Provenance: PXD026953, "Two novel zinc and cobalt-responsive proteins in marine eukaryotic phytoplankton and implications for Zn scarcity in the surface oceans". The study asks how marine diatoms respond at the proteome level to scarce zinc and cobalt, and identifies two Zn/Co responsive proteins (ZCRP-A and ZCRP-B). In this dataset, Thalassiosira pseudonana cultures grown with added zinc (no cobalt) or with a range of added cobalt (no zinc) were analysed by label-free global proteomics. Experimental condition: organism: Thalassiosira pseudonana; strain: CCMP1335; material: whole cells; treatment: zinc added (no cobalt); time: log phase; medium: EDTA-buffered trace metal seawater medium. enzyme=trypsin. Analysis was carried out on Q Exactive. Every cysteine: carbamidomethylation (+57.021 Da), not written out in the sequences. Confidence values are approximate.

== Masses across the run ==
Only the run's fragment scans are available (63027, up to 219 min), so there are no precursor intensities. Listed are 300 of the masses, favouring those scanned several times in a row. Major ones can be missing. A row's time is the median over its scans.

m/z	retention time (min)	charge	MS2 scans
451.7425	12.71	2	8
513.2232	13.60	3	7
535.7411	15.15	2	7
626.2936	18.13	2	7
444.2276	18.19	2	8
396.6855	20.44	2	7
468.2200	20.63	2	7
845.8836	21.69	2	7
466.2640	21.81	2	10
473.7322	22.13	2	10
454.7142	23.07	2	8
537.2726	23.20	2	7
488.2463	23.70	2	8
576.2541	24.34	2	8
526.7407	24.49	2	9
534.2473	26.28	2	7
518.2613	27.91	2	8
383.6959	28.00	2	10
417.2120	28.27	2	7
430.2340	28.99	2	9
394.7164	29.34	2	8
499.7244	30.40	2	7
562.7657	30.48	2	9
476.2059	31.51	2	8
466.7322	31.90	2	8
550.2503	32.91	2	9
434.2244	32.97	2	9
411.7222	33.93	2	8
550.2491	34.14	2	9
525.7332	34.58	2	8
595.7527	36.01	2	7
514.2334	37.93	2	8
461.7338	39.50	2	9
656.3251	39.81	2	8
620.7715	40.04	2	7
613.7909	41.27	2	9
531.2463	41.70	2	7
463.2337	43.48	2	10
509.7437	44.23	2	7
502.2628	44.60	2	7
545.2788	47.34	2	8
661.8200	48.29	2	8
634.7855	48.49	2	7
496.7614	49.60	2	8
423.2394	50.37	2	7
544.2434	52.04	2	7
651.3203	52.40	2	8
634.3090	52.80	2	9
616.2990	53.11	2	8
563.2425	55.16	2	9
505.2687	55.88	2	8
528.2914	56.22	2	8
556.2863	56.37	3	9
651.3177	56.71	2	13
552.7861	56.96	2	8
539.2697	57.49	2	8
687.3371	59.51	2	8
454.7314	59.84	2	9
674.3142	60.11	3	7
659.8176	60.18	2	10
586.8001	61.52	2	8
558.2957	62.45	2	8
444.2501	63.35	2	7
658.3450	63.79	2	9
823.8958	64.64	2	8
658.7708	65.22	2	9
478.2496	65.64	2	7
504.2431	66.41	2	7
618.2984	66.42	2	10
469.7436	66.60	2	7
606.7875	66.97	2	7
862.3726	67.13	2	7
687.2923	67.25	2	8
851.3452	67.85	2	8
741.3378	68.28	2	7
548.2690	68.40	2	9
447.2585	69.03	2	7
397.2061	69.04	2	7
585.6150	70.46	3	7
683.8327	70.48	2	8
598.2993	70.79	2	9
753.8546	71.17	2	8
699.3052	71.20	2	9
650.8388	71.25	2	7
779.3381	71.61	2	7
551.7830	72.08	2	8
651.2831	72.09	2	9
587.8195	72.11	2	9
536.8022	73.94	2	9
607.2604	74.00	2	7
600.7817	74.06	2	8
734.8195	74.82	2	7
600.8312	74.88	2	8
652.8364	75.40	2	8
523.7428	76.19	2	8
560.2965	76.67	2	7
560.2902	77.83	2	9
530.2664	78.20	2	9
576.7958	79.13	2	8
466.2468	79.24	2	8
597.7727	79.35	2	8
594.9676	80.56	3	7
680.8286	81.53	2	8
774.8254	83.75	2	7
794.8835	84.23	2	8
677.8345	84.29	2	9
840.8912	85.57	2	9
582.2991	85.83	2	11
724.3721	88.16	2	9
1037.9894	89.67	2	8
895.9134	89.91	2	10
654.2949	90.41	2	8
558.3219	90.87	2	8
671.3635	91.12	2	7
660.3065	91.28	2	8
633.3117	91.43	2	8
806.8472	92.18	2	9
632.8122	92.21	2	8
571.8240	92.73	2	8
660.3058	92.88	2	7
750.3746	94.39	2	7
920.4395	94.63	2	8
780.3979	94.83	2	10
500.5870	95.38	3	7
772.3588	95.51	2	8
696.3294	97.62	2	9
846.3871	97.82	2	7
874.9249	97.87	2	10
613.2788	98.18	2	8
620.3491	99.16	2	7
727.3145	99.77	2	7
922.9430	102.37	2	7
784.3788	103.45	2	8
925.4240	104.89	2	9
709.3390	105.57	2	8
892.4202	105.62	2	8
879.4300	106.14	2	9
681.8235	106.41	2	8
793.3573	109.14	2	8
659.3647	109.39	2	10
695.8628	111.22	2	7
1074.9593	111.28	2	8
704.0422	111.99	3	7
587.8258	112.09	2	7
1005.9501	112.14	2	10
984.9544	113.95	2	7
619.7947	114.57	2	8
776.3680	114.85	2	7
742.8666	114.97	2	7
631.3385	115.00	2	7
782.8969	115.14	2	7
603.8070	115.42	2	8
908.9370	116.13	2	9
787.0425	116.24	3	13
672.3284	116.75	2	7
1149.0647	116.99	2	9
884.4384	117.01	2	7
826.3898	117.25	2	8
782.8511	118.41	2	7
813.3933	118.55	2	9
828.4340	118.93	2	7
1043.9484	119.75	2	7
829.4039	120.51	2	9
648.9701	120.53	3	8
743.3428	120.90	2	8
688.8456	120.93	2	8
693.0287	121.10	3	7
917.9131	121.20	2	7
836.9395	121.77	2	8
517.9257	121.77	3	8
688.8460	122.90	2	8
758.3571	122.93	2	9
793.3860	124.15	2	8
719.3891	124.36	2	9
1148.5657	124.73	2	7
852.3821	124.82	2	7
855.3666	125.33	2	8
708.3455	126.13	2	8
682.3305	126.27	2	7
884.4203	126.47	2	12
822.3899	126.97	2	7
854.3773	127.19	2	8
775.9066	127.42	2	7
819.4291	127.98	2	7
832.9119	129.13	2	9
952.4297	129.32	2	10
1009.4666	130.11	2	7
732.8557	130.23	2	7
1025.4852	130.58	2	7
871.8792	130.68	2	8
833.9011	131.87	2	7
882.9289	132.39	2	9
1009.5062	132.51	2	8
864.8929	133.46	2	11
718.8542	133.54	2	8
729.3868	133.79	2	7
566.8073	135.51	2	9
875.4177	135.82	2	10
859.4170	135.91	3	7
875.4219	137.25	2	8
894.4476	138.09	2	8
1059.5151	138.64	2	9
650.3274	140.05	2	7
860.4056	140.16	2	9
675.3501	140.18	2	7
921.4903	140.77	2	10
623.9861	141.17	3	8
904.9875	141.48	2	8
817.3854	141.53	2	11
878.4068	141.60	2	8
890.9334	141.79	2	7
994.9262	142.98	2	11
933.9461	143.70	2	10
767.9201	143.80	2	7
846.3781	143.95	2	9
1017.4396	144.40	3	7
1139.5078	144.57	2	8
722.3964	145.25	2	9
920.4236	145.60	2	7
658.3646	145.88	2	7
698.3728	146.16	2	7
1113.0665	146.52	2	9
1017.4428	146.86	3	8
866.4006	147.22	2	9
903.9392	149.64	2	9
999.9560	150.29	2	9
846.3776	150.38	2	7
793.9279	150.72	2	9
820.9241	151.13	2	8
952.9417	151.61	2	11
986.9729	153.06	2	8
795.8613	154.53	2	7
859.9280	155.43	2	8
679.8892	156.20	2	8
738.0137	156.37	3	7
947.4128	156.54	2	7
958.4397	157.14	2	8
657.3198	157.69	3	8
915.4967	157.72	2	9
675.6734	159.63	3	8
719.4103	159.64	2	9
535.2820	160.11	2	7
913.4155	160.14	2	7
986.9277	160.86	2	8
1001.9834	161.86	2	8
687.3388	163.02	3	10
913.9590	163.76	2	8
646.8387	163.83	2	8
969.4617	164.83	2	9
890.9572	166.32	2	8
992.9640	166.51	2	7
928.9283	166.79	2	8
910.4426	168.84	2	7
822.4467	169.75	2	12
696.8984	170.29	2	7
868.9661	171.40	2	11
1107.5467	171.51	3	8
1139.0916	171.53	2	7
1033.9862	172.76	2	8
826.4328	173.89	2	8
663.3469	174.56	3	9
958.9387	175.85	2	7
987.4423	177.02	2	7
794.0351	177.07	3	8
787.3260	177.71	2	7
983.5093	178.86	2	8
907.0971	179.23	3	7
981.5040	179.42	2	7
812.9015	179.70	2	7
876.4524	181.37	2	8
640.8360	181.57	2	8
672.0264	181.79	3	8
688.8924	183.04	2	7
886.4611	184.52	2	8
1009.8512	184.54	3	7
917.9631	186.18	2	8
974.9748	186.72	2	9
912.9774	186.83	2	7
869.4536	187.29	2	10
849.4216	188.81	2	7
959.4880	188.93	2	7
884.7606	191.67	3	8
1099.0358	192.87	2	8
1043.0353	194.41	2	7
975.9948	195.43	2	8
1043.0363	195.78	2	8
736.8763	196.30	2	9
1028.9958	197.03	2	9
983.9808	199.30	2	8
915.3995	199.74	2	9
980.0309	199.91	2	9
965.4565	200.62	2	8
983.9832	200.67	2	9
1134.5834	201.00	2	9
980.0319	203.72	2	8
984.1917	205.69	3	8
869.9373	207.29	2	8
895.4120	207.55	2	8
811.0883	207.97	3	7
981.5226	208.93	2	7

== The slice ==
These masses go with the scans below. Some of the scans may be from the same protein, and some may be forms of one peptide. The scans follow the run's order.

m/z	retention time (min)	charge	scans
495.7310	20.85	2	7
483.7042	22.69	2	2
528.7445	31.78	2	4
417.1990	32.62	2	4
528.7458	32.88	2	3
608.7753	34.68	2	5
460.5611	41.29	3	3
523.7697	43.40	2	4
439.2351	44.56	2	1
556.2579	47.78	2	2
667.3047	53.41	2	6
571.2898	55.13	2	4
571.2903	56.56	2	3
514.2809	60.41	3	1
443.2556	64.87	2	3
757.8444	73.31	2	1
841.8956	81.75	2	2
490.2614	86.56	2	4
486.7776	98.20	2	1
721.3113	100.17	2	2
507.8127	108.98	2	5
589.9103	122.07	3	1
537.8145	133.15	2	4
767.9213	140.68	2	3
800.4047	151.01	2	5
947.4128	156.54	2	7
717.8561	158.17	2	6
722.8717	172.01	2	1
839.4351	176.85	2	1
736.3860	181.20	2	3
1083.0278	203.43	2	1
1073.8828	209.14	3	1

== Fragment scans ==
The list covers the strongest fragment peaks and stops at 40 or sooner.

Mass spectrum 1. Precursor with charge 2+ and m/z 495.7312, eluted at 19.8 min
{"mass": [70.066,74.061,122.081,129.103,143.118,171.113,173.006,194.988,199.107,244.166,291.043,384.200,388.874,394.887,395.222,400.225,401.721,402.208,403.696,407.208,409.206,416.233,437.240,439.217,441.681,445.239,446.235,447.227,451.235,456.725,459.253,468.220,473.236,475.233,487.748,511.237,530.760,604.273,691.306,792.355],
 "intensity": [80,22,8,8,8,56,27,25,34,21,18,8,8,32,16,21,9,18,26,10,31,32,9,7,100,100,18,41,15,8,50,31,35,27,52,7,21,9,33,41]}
Possible peptides:
* TPTSEACPK [confident, 99%]
Peak annotations: [(244.17, "y2"), (475.23, "y4"), (604.27, "y5"), (691.31, "y6"), (792.36, "y7"), (199.11, "b2"), (129.10, "y1-H2O"), (74.06, "a1"), (171.11, "a2"), (70.07, "Imm-P")]

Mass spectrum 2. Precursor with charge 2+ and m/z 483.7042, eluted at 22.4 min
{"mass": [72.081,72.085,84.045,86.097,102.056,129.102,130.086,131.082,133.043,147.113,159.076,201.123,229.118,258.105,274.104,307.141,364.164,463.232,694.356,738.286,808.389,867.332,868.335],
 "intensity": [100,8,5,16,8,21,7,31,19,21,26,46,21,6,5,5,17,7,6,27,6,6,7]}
Possible peptides:
* VEDCVGCK [confident, 99%]
Peak annotations: [(147.11, "y1"), (307.14, "y2"), (364.16, "y3"), (463.23, "y4"), (738.29, "y6"), (867.33, "y7"), (229.12, "b2"), (129.10, "y1-H2O"), (130.09, "y1-NH3"), (201.12, "a2"), (72.08, "Imm-V"), (84.05, "Imm-E-H2O"), (102.06, "Imm-E"), (133.04, "Imm-C(cam)"), (868.34, "y7+i")]

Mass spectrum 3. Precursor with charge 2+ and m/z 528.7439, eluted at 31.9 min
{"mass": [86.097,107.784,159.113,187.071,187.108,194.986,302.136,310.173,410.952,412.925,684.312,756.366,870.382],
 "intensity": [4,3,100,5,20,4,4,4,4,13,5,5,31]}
Possible peptides:
* SVDAEGSTYK [probable, 90%]
Peak annotations: [(310.17, "y2"), (684.31, "y6"), (870.38, "y8"), (187.11, "b2"), (302.14, "b3"), (159.11, "a2"), (187.07, "internal DA")]

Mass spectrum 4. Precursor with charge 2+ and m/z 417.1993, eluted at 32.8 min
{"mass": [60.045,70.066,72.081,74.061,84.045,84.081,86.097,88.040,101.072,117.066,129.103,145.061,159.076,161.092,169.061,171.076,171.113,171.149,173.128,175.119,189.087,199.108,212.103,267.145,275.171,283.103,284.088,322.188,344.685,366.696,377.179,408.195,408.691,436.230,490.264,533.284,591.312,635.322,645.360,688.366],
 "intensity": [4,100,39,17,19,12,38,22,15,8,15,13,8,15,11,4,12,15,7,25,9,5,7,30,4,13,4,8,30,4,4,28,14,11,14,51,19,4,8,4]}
Possible peptides:
* QGDPNFR [likely, 75%]
* anything else [unlikely, 25%]
Peak annotations: [(175.12, "y1"), (322.19, "y2"), (436.23, "y3"), (533.28, "y4"), (267.15, "y4²⁺"), (169.06, "b2-NH3"), (283.10, "b3-H2O"), (284.09, "b3-NH3"), (101.07, "a1"), (408.20, "precursor-H2O²⁺"), (212.10, "internal PN"), (70.07, "Imm-P"), (84.05, "Imm-Q-NH3"), (88.04, "Imm-D")]

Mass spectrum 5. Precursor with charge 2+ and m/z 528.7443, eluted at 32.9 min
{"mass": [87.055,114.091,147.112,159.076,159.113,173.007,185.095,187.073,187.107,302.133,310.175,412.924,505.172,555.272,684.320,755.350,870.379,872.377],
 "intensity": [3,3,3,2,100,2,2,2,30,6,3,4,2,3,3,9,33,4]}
The same precursor as scan 3. The peaks in common include scan 3's b2, b3, y2, y6 and y8.
Possible peptides:
* SVDAEGSTYK [confident, 99%]
Peak annotations: [(147.11, "y1"), (310.18, "y2"), (555.27, "y5"), (684.32, "y6"), (755.35, "y7"), (870.38, "y8"), (187.11, "b2"), (302.13, "b3"), (159.11, "a2")]

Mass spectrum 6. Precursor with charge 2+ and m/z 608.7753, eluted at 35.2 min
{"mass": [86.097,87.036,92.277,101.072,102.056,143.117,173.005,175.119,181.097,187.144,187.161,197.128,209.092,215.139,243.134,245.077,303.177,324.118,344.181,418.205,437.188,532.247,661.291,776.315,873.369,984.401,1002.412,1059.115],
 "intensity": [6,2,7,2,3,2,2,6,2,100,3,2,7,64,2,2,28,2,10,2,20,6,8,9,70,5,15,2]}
Possible peptides:
* TLEPDENDQR [confident, 99%]
Peak annotations: [(175.12, "y1"), (303.18, "y2"), (418.21, "y3"), (532.25, "y4"), (661.29, "y5"), (776.32, "y6"), (873.37, "y7"), (437.19, "y7²⁺"), (1002.41, "y8"), (215.14, "b2"), (344.18, "b3"), (984.40, "y8-H2O"), (197.13, "b2-H2O"), (187.14, "a2"), (243.13, "internal LE"), (245.08, "internal DE"), (86.10, "Imm-L/I"), (101.07, "Imm-Q"), (102.06, "Imm-E")]

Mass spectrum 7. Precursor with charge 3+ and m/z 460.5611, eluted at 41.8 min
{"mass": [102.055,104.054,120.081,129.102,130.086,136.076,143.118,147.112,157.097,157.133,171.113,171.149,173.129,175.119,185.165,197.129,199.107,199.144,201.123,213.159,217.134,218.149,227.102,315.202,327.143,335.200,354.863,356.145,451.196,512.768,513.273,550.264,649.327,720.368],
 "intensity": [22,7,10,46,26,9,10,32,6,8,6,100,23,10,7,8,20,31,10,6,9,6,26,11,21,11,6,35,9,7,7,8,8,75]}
Possible peptides:
* PEEPEEPKEPAK [confident, 99%]
Peak annotations: [(147.11, "y1"), (218.15, "y2"), (315.20, "y3"), (335.20, "y6²⁺"), (512.77, "y9²⁺"), (227.10, "b2"), (356.15, "b3"), (129.10, "y1-H2O"), (130.09, "y1-NH3"), (201.12, "y2-NH3"), (199.11, "a2"), (102.06, "Imm-E"), (513.27, "y9²⁺+i")]

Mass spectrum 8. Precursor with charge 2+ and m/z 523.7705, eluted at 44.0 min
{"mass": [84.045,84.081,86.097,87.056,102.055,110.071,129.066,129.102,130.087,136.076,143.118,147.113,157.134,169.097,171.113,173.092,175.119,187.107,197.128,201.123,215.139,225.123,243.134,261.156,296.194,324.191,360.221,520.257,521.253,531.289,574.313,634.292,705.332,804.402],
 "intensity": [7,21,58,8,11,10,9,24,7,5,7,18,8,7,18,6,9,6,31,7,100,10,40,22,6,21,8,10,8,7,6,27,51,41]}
Possible peptides:
* EIVANCVNK [confident, 99%]
Peak annotations: [(147.11, "y1"), (261.16, "y2"), (360.22, "y3"), (520.26, "y4"), (634.29, "y5"), (705.33, "y6"), (804.40, "y7"), (243.13, "b2"), (129.10, "y1-H2O"), (130.09, "y1-NH3"), (225.12, "b2-H2O"), (324.19, "b3-H2O"), (102.06, "a1"), (215.14, "a2"), (143.12, "internal VA-CO"), (171.11, "internal VA"), (84.05, "Imm-E-H2O"), (84.08, "Imm-K-NH3"), (86.10, "Imm-L/I"), (87.06, "Imm-N")]

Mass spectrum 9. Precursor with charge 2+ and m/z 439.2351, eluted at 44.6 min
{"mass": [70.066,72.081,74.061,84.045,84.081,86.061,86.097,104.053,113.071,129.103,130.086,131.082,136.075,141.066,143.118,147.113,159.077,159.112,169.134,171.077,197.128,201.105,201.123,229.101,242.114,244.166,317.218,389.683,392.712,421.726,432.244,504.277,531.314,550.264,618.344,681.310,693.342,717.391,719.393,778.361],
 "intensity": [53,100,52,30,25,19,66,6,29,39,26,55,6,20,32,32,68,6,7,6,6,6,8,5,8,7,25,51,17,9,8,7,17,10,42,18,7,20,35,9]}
Possible peptides:
* GTTSVDGLK [confident, 99%]
Peak annotations: [(147.11, "y1"), (317.22, "y3"), (432.24, "y4"), (531.31, "y5"), (618.34, "y6"), (719.39, "y7"), (159.08, "b2"), (129.10, "y1-H2O"), (130.09, "y1-NH3"), (141.07, "b2-H2O"), (242.11, "b3-H2O"), (131.08, "a2"), (72.08, "Imm-V"), (74.06, "Imm-T"), (84.08, "Imm-K-NH3"), (86.10, "Imm-L/I")]

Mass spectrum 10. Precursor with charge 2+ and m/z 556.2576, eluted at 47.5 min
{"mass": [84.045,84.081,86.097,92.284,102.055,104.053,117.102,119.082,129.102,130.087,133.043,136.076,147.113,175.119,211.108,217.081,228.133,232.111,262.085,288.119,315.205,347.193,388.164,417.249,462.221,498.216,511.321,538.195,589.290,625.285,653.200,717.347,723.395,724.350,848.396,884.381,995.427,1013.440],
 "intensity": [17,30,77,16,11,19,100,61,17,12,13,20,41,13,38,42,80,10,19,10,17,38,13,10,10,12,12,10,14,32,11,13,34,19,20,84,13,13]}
Possible peptides:
* VQCVYDAEK [confident, 99%]
Peak annotations: [(147.11, "y1"), (347.19, "y3"), (462.22, "y4"), (625.29, "y5"), (724.35, "y6"), (884.38, "y7"), (228.13, "b2"), (388.16, "b3"), (129.10, "y1-H2O"), (130.09, "y1-NH3"), (498.22, "y8-NH3²⁺"), (211.11, "b2-NH3"), (538.20, "internal CVYD"), (84.05, "Imm-E-H2O"), (84.08, "Imm-K-NH3"), (102.06, "Imm-E"), (133.04, "Imm-C(cam)"), (136.08, "Imm-Y")]

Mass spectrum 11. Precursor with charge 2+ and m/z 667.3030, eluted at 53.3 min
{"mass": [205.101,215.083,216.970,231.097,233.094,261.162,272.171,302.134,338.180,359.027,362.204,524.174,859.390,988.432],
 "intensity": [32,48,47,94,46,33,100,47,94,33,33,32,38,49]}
Possible peptides:
* MTIEEENSQPR [probable, 90%]
Peak annotations: [(272.17, "y2"), (859.39, "y7"), (988.43, "y8"), (233.09, "b2"), (215.08, "b2-H2O"), (205.10, "a2")]

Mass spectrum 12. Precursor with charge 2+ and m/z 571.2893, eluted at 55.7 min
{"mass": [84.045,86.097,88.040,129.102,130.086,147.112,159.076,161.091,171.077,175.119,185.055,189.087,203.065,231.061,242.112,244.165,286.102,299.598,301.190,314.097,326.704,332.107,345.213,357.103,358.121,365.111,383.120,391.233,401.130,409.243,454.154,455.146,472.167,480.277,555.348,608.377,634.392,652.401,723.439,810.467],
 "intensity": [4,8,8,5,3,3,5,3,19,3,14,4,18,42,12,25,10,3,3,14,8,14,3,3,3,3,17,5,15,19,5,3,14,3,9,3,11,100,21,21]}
Possible peptides:
* DDTSAPPLTPK [confident, 99%]
Peak annotations: [(147.11, "y1"), (244.17, "y2"), (345.21, "y3"), (555.35, "y5"), (652.40, "y6"), (326.70, "y6²⁺"), (723.44, "y7"), (810.47, "y8"), (231.06, "b2"), (332.11, "b3"), (129.10, "y1-H2O"), (130.09, "y1-NH3"), (634.39, "y6-H2O"), (314.10, "b3-H2O"), (401.13, "b4-H2O"), (472.17, "b5-H2O"), (88.04, "a1"), (203.07, "a2"), (159.08, "internal SA"), (161.09, "internal TS-CO"), (171.08, "internal TS-H2O"), (189.09, "internal TS"), (409.24, "internal PPLT"), (86.10, "Imm-L/I")]

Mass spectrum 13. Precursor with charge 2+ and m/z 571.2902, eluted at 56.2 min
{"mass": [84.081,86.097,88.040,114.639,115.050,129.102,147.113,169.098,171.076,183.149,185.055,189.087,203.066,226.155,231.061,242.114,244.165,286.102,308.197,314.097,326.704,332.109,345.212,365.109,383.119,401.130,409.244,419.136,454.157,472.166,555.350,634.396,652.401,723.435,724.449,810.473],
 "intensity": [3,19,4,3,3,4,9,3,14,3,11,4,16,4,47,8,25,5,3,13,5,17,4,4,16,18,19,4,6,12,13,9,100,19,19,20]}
The same precursor as scan 12. Recurring here: scan 12's y1, y2, y3, y5, y6, y6²⁺, y7 and y8.
Possible peptides:
* DDTSAPPLTPK [confident, 99%]
Peak annotations: [(147.11, "y1"), (244.17, "y2"), (345.21, "y3"), (555.35, "y5"), (652.40, "y6"), (326.70, "y6²⁺"), (723.44, "y7"), (810.47, "y8"), (231.06, "b2"), (332.11, "b3"), (419.14, "b4"), (129.10, "y1-H2O"), (226.16, "y2-H2O"), (634.40, "y6-H2O"), (314.10, "b3-H2O"), (401.13, "b4-H2O"), (472.17, "b5-H2O"), (88.04, "a1"), (203.07, "a2"), (169.10, "internal AP"), (171.08, "internal TS-H2O"), (189.09, "internal TS"), (308.20, "internal PPL"), (409.24, "internal PPLT"), (84.08, "Imm-K-NH3"), (86.10, "Imm-L/I")]

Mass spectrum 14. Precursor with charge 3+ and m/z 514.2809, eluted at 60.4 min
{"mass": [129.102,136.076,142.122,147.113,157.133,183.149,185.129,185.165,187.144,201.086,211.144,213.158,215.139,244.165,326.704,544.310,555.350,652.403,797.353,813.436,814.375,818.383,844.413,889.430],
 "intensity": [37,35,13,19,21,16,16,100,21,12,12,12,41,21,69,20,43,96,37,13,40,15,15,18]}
Relative to scan 13, the neutral mass is about 399.26 Da heavier. Recurring here: scan 13's y1, y2, y5, y6 and y6²⁺. Shifted by that mass: that scan's b4 to 818.38 (b8 here).
Possible peptides:
* LTGKDDTSAPPLTPK [probable, 90%]
Peak annotations: [(147.11, "y1"), (244.17, "y2"), (555.35, "y5"), (652.40, "y6"), (326.70, "y6²⁺"), (215.14, "b2"), (818.38, "b8"), (889.43, "b9"), (129.10, "y1-H2O"), (187.14, "a2"), (183.15, "internal PL-CO"), (211.14, "internal PL")]

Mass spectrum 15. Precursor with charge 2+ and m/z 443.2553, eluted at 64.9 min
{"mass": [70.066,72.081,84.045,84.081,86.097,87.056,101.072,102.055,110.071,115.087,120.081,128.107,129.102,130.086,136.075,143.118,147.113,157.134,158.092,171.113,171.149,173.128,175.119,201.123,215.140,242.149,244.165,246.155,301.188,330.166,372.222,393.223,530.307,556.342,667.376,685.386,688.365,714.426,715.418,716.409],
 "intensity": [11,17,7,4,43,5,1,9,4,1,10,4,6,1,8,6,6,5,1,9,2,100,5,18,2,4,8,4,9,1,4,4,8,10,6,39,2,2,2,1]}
Possible peptides:
* SIELAAGPK [confident, 99%]
Peak annotations: [(147.11, "y1"), (244.17, "y2"), (301.19, "y3"), (372.22, "y4"), (556.34, "y6"), (685.39, "y7"), (201.12, "b2"), (330.17, "b3"), (129.10, "y1-H2O"), (130.09, "y1-NH3"), (667.38, "y7-H2O"), (173.13, "a2"), (70.07, "Imm-P"), (84.05, "Imm-E-H2O"), (84.08, "Imm-K-NH3"), (86.10, "Imm-L/I"), (102.06, "Imm-E")]

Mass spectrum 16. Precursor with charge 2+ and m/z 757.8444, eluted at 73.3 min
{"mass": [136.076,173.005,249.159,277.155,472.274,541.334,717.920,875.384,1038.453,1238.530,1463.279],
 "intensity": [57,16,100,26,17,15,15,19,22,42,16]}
Possible peptides:
* YIAEYCDQPVEK [probable, 90%]
Peak annotations: [(472.27, "y4"), (875.38, "y7"), (1038.45, "y8"), (1238.53, "y10"), (277.16, "b2"), (249.16, "a2"), (136.08, "Imm-Y")]

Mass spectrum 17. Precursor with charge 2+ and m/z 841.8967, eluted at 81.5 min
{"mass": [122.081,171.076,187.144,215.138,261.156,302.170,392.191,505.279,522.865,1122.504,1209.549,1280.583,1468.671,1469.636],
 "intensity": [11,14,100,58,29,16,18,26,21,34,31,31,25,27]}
Possible peptides:
* TLSTASSESDAQLMGGK [confident, 99%]
Peak annotations: [(261.16, "y3"), (392.19, "y4"), (505.28, "y5"), (1122.50, "y11"), (1209.55, "y12"), (1280.58, "y13"), (1468.67, "y15"), (215.14, "b2"), (302.17, "b3"), (187.14, "a2")]

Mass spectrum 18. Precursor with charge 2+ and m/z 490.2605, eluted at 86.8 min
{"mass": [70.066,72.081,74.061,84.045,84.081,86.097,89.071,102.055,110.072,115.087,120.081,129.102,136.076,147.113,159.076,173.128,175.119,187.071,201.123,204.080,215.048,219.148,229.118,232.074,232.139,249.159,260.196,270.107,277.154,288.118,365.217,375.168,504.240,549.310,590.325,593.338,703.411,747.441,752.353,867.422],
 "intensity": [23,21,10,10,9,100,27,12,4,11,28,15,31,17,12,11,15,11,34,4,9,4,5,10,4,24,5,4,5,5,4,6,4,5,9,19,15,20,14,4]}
Possible peptides: unknown

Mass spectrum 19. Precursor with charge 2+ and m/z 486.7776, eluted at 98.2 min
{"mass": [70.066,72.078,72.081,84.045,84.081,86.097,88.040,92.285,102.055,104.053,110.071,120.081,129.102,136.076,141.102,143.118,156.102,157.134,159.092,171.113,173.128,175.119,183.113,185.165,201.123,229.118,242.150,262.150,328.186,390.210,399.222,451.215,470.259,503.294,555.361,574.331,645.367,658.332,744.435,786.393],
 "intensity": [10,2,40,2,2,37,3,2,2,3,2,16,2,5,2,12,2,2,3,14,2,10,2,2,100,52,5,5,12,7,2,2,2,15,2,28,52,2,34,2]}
Possible peptides:
* DIVAALQSR [confident, 99%]
Peak annotations: [(175.12, "y1"), (262.15, "y2"), (390.21, "y3"), (503.29, "y4"), (574.33, "y5"), (645.37, "y6"), (744.44, "y7"), (229.12, "b2"), (328.19, "b3"), (399.22, "b4"), (470.26, "b5"), (88.04, "a1"), (201.12, "a2"), (143.12, "internal VA-CO"), (171.11, "internal VA"), (242.15, "internal LQ"), (72.08, "Imm-V"), (84.05, "Imm-Q-NH3"), (86.10, "Imm-L/I")]

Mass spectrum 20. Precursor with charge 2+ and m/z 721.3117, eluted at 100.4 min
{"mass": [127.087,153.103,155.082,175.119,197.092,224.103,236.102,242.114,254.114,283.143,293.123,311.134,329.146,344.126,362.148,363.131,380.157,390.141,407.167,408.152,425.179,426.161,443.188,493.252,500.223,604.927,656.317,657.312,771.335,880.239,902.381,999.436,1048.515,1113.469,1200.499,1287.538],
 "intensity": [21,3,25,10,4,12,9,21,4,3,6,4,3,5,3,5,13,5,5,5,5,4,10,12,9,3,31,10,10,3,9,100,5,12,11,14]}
Possible peptides:
* GPSSNPMDYGFNR [confident, 99%]
Peak annotations: [(175.12, "y1"), (493.25, "y4"), (656.32, "y5"), (771.34, "y6"), (902.38, "y7"), (999.44, "y8"), (500.22, "y8²⁺"), (1113.47, "y9"), (1200.50, "y10"), (1287.54, "y11"), (155.08, "b2"), (242.11, "b3"), (329.15, "b4"), (443.19, "b5"), (224.10, "b3-H2O"), (311.13, "b4-H2O"), (425.18, "b5-H2O"), (426.16, "b5-NH3"), (127.09, "a2"), (344.13, "internal PMD")]

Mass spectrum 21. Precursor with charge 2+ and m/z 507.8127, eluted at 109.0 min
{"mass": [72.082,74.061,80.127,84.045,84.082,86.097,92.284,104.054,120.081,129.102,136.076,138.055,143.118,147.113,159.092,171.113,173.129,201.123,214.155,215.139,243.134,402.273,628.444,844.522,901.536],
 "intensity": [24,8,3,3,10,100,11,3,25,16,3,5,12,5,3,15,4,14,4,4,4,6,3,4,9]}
Possible peptides:
* IGDTIIGVVK [confident, 99%]
Peak annotations: [(147.11, "y1"), (402.27, "y4"), (628.44, "y6"), (844.52, "y8"), (901.54, "y9"), (171.11, "b2"), (129.10, "y1-H2O"), (143.12, "a2"), (215.14, "internal TI"), (72.08, "Imm-V"), (74.06, "Imm-T"), (84.08, "Imm-K-NH3"), (86.10, "Imm-L/I")]

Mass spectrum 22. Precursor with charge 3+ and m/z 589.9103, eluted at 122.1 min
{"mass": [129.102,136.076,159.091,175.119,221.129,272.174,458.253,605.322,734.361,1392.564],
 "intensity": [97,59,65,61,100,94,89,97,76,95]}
Possible peptides:
* KDGDDDEEEEFWPR with an M+1 precursor [probable, 90%]
Peak annotations: [(175.12, "y1"), (272.17, "y2"), (458.25, "y3"), (605.32, "y4"), (734.36, "y5"), (159.09, "Imm-W")]

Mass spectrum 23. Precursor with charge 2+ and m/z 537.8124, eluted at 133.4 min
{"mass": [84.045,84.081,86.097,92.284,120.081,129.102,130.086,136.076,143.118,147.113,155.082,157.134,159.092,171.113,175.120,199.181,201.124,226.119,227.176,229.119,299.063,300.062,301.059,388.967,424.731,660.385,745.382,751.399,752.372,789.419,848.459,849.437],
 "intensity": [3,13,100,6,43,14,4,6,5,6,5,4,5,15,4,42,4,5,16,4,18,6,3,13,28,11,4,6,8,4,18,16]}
Possible peptides: no reliable match

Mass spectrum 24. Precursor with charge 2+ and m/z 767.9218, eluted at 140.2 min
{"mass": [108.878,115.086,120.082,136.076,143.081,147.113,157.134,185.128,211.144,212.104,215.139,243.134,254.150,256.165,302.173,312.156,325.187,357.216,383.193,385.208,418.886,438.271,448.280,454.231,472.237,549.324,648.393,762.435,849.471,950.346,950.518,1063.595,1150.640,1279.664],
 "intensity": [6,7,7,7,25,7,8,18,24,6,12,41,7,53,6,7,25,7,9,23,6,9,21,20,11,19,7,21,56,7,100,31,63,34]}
Possible peptides: none found

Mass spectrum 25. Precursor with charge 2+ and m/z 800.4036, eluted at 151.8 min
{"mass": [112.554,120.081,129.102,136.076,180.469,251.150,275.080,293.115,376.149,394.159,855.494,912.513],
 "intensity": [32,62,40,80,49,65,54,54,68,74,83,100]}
Possible peptides:
* YETFFGPGVGAEVVK [probable, 90%]
Peak annotations: [(855.49, "y9"), (912.51, "y10"), (293.12, "b2"), (394.16, "b3"), (129.10, "y1-H2O"), (376.15, "b3-H2O"), (120.08, "Imm-F"), (136.08, "Imm-Y")]

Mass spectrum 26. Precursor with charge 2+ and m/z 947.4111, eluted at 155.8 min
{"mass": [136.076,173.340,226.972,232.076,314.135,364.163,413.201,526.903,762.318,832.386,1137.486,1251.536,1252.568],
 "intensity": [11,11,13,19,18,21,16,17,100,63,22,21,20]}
Possible peptides:
* ACPTDVLEM[Oxidation]VPWDGCK [probable, 90%]
Peak annotations: [(364.16, "y3"), (762.32, "y6"), (1137.49, "y9"), (232.08, "b2"), (314.14, "internal PTD"), (413.20, "internal PTDV")]

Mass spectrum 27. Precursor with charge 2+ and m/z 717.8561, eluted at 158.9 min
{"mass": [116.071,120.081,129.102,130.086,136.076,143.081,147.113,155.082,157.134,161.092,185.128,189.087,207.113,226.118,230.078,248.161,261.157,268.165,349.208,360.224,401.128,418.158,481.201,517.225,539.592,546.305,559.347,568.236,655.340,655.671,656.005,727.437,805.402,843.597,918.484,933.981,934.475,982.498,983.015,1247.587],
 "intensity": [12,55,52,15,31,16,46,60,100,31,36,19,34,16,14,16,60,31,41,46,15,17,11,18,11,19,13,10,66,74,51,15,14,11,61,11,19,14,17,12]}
Possible peptides:
* STDNVLQMWVNK [confident, 99%]
Peak annotations: [(147.11, "y1"), (261.16, "y2"), (360.22, "y3"), (546.31, "y4"), (805.40, "y6"), (918.48, "y7"), (189.09, "b2"), (418.16, "b4"), (517.23, "b5"), (129.10, "y1-H2O"), (130.09, "y1-NH3"), (401.13, "b4-NH3"), (161.09, "a2")]

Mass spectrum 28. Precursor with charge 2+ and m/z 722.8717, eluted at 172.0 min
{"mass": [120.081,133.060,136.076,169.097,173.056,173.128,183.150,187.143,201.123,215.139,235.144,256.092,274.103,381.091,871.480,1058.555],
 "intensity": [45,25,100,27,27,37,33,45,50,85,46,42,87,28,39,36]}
Possible peptides:
* TVGEGSDPLQGKTR [possible, 60%]
* anything else [possible, 40%]
Peak annotations: [(1058.56, "y10"), (201.12, "b2"), (173.13, "a2")]

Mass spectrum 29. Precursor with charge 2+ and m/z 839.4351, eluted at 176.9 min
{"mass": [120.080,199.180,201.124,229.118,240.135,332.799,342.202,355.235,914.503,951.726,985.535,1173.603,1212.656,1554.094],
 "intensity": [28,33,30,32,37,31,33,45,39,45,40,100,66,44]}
Possible peptides:
* LLDYGMAGDNVGALLR [probable, 90%]
Peak annotations: [(914.50, "y9"), (985.54, "y10"), (1173.60, "y12"), (342.20, "b3"), (199.18, "a2"), (201.12, "internal LD-CO"), (229.12, "internal LD"), (355.24, "internal GALL")]

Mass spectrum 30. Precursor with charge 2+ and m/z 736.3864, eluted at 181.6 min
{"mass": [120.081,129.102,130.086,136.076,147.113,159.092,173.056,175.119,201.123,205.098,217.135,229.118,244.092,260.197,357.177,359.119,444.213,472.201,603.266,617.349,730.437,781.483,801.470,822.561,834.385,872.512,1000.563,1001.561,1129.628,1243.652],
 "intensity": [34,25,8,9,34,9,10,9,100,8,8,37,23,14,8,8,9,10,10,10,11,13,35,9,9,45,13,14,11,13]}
Possible peptides:
* DLDGAQAAIDEIIK [confident, 99%]
Peak annotations: [(147.11, "y1"), (260.20, "y2"), (617.35, "y5"), (730.44, "y6"), (801.47, "y7"), (872.51, "y8"), (1000.56, "y9"), (1243.65, "y12"), (229.12, "b2"), (472.20, "b5"), (129.10, "y1-H2O"), (130.09, "y1-NH3"), (201.12, "a2"), (173.06, "internal DG"), (244.09, "internal DGA"), (357.18, "internal LDGA"), (1001.56, "y9+i")]

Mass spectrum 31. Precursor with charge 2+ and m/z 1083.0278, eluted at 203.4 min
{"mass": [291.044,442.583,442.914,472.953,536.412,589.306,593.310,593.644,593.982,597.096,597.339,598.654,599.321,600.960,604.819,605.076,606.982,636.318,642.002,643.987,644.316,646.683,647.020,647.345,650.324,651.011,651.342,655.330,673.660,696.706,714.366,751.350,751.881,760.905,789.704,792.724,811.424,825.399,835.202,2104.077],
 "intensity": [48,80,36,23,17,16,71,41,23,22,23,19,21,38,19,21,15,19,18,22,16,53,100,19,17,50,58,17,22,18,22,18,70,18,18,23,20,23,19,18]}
Possible peptides: no peptide assigned

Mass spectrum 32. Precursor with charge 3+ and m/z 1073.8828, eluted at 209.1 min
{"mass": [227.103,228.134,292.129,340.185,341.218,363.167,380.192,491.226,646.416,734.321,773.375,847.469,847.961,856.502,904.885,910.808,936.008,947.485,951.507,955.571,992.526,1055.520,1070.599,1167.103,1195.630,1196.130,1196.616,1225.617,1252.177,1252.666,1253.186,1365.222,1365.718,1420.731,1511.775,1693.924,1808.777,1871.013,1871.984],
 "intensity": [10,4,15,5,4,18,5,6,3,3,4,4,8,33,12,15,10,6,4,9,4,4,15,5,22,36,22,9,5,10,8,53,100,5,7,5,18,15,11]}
Possible peptides:
* AQYQPEIGGEYLPLTWSNSLRDEALGLAK [possible, 60%]
* anything else [possible, 40%]
Peak annotations: [(1871.01, "y17"), (936.01, "y17²⁺"), (1167.10, "y21²⁺"), (1195.63, "y22²⁺"), (1252.18, "y23²⁺"), (1365.22, "y25²⁺"), (363.17, "b3"), (491.23, "b4"), (1420.73, "y26-NH3²⁺"), (228.13, "internal IGG"), (340.19, "internal PEI"), (1196.13, "y22²⁺+i"), (1365.72, "y25²⁺+i")]

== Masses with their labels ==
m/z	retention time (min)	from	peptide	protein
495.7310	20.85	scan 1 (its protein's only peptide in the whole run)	TPTSEACPK	2-dehydro-3-deoxy-phosphogluconate aldolase (A0AAD3HAD6) (rests on one peptide)
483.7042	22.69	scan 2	VEDCVGCK	psaC
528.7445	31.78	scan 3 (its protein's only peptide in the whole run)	SVDAEGSTYK	CS domain-containing protein (B8BTJ6) (rests on one peptide)
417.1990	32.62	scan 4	QGDPNFR (uncertain)	SCP domain-containing protein (B8LEA1), if the peptide is right
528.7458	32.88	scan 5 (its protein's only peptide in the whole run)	SVDAEGSTYK	CS domain-containing protein (B8BTJ6) (rests on one peptide)
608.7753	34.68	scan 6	TLEPDENDQR	Uncharacterized protein (B8CG97)
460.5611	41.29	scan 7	PEEPEEPKEPAK	ATP-dependent Clp protease proteolytic subunit (B8BRT2)
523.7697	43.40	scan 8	EIVANCVNK	SCP domain-containing protein (B8LEA1)
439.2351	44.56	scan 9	GTTSVDGLK	Uncharacterized protein (B8CG97)
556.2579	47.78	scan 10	VQCVYDAEK	Cytochrome c-552/DMSO reductase-like haem-binding domain-containing protein (B8BUJ6)
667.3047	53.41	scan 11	MTIEEENSQPR	Homoserine kinase (B8C5L6)
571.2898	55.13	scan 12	DDTSAPPLTPK	Uncharacterized protein (B8CG97)
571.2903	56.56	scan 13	DDTSAPPLTPK	Uncharacterized protein (B8CG97)
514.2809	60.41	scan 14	LTGKDDTSAPPLTPK	Uncharacterized protein (B8CG97)
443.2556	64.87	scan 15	SIELAAGPK	ApxS
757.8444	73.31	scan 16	YIAEYCDQPVEK	ATP-dependent Clp protease proteolytic subunit (B8BRT2)
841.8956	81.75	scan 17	TLSTASSESDAQLMGGK	Cytochrome c-552/DMSO reductase-like haem-binding domain-containing protein (B8BUJ6)
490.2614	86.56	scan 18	unlabelled	-
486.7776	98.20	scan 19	DIVAALQSR	Uncharacterized protein (B8CG97)
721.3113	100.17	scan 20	GPSSNPMDYGFNR	SCP domain-containing protein (B8LEA1)
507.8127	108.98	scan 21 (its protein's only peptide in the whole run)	IGDTIIGVVK	rpl14 (rests on one peptide)
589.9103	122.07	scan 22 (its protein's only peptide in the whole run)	KDGDDDEEEEFWPR with an M+1 precursor	CS domain-containing protein (B8BTJ6) (rests on one peptide)
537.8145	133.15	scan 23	unlabelled	-
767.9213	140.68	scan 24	unlabelled	-
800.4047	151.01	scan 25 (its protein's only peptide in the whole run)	YETFFGPGVGAEVVK	Thylakoid membrane protein (B8BZ46) (rests on one peptide)
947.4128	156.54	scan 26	ACPTDVLEM[Oxidation]VPWDGCK	psaC
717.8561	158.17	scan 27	STDNVLQMWVNK	SCP domain-containing protein (B8LEA1)
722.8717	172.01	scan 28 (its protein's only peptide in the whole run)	TVGEGSDPLQGKTR (uncertain)	Fe2OG dioxygenase domain-containing protein (B7GA71), if the peptide is right (rests on one peptide)
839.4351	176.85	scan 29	LLDYGMAGDNVGALLR	Elongation factor Tu, chloroplastic (B8CA96)
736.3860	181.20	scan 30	DLDGAQAAIDEIIK	ApxS
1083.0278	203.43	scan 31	unlabelled	-
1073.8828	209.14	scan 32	AQYQPEIGGEYLPLTWSNSLRDEALGLAK (uncertain)	SCP domain-containing protein (B8LEA1), if the peptide is right

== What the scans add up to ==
- Scans 2 and 26: 2 peptides of Photosystem I iron-sulfur center (psaC, A0T0W4, Thalassiosira pseudonana). These scans cover residues 20-35 and 45-52 of its 81 residues.
- Scans 3, 5 and 22: 2 peptides of CS domain-containing protein (THAPSDRAFT_2160, B8BTJ6, Thalassiosira pseudonana). These scans cover residues 59-68 and 84-97 of its 210 residues.
- Scans 6, 9, 12, 13, 14 and 19: 5 peptides of Uncharacterized protein (THAPSDRAFT_25840, B8CG97, Thalassiosira pseudonana). These scans cover residues 18-41, 96-104 and 188-197 of its 237 residues.
- Scans 7 and 16: 2 peptides of ATP-dependent Clp protease proteolytic subunit (THAPSDRAFT_1738, B8BRT2, Thalassiosira pseudonana). These scans cover residues 42-53 and 206-217 of its 260 residues.
- Scans 8, 20 and 27: 3 peptides of SCP domain-containing protein (THAPSDRAFT_bd1821, B8LEA1, Thalassiosira pseudonana). These scans cover residues 299-320 and 331-342 of its 421 residues. Scans 4 and 32 may belong here too.
- Scans 10 and 17: 2 peptides of Cytochrome c-552/DMSO reductase-like haem-binding domain-containing protein (THAPSDRAFT_21306, B8BUJ6, Thalassiosira pseudonana). These scans cover residues 75-83 and 223-239 of its 331 residues.
- Scans 15 and 30: 2 peptides of Ascorbate peroxidase (ApxS, B8C590, Thalassiosira pseudonana). These scans cover residues 8-21 and 102-110 of its 297 residues.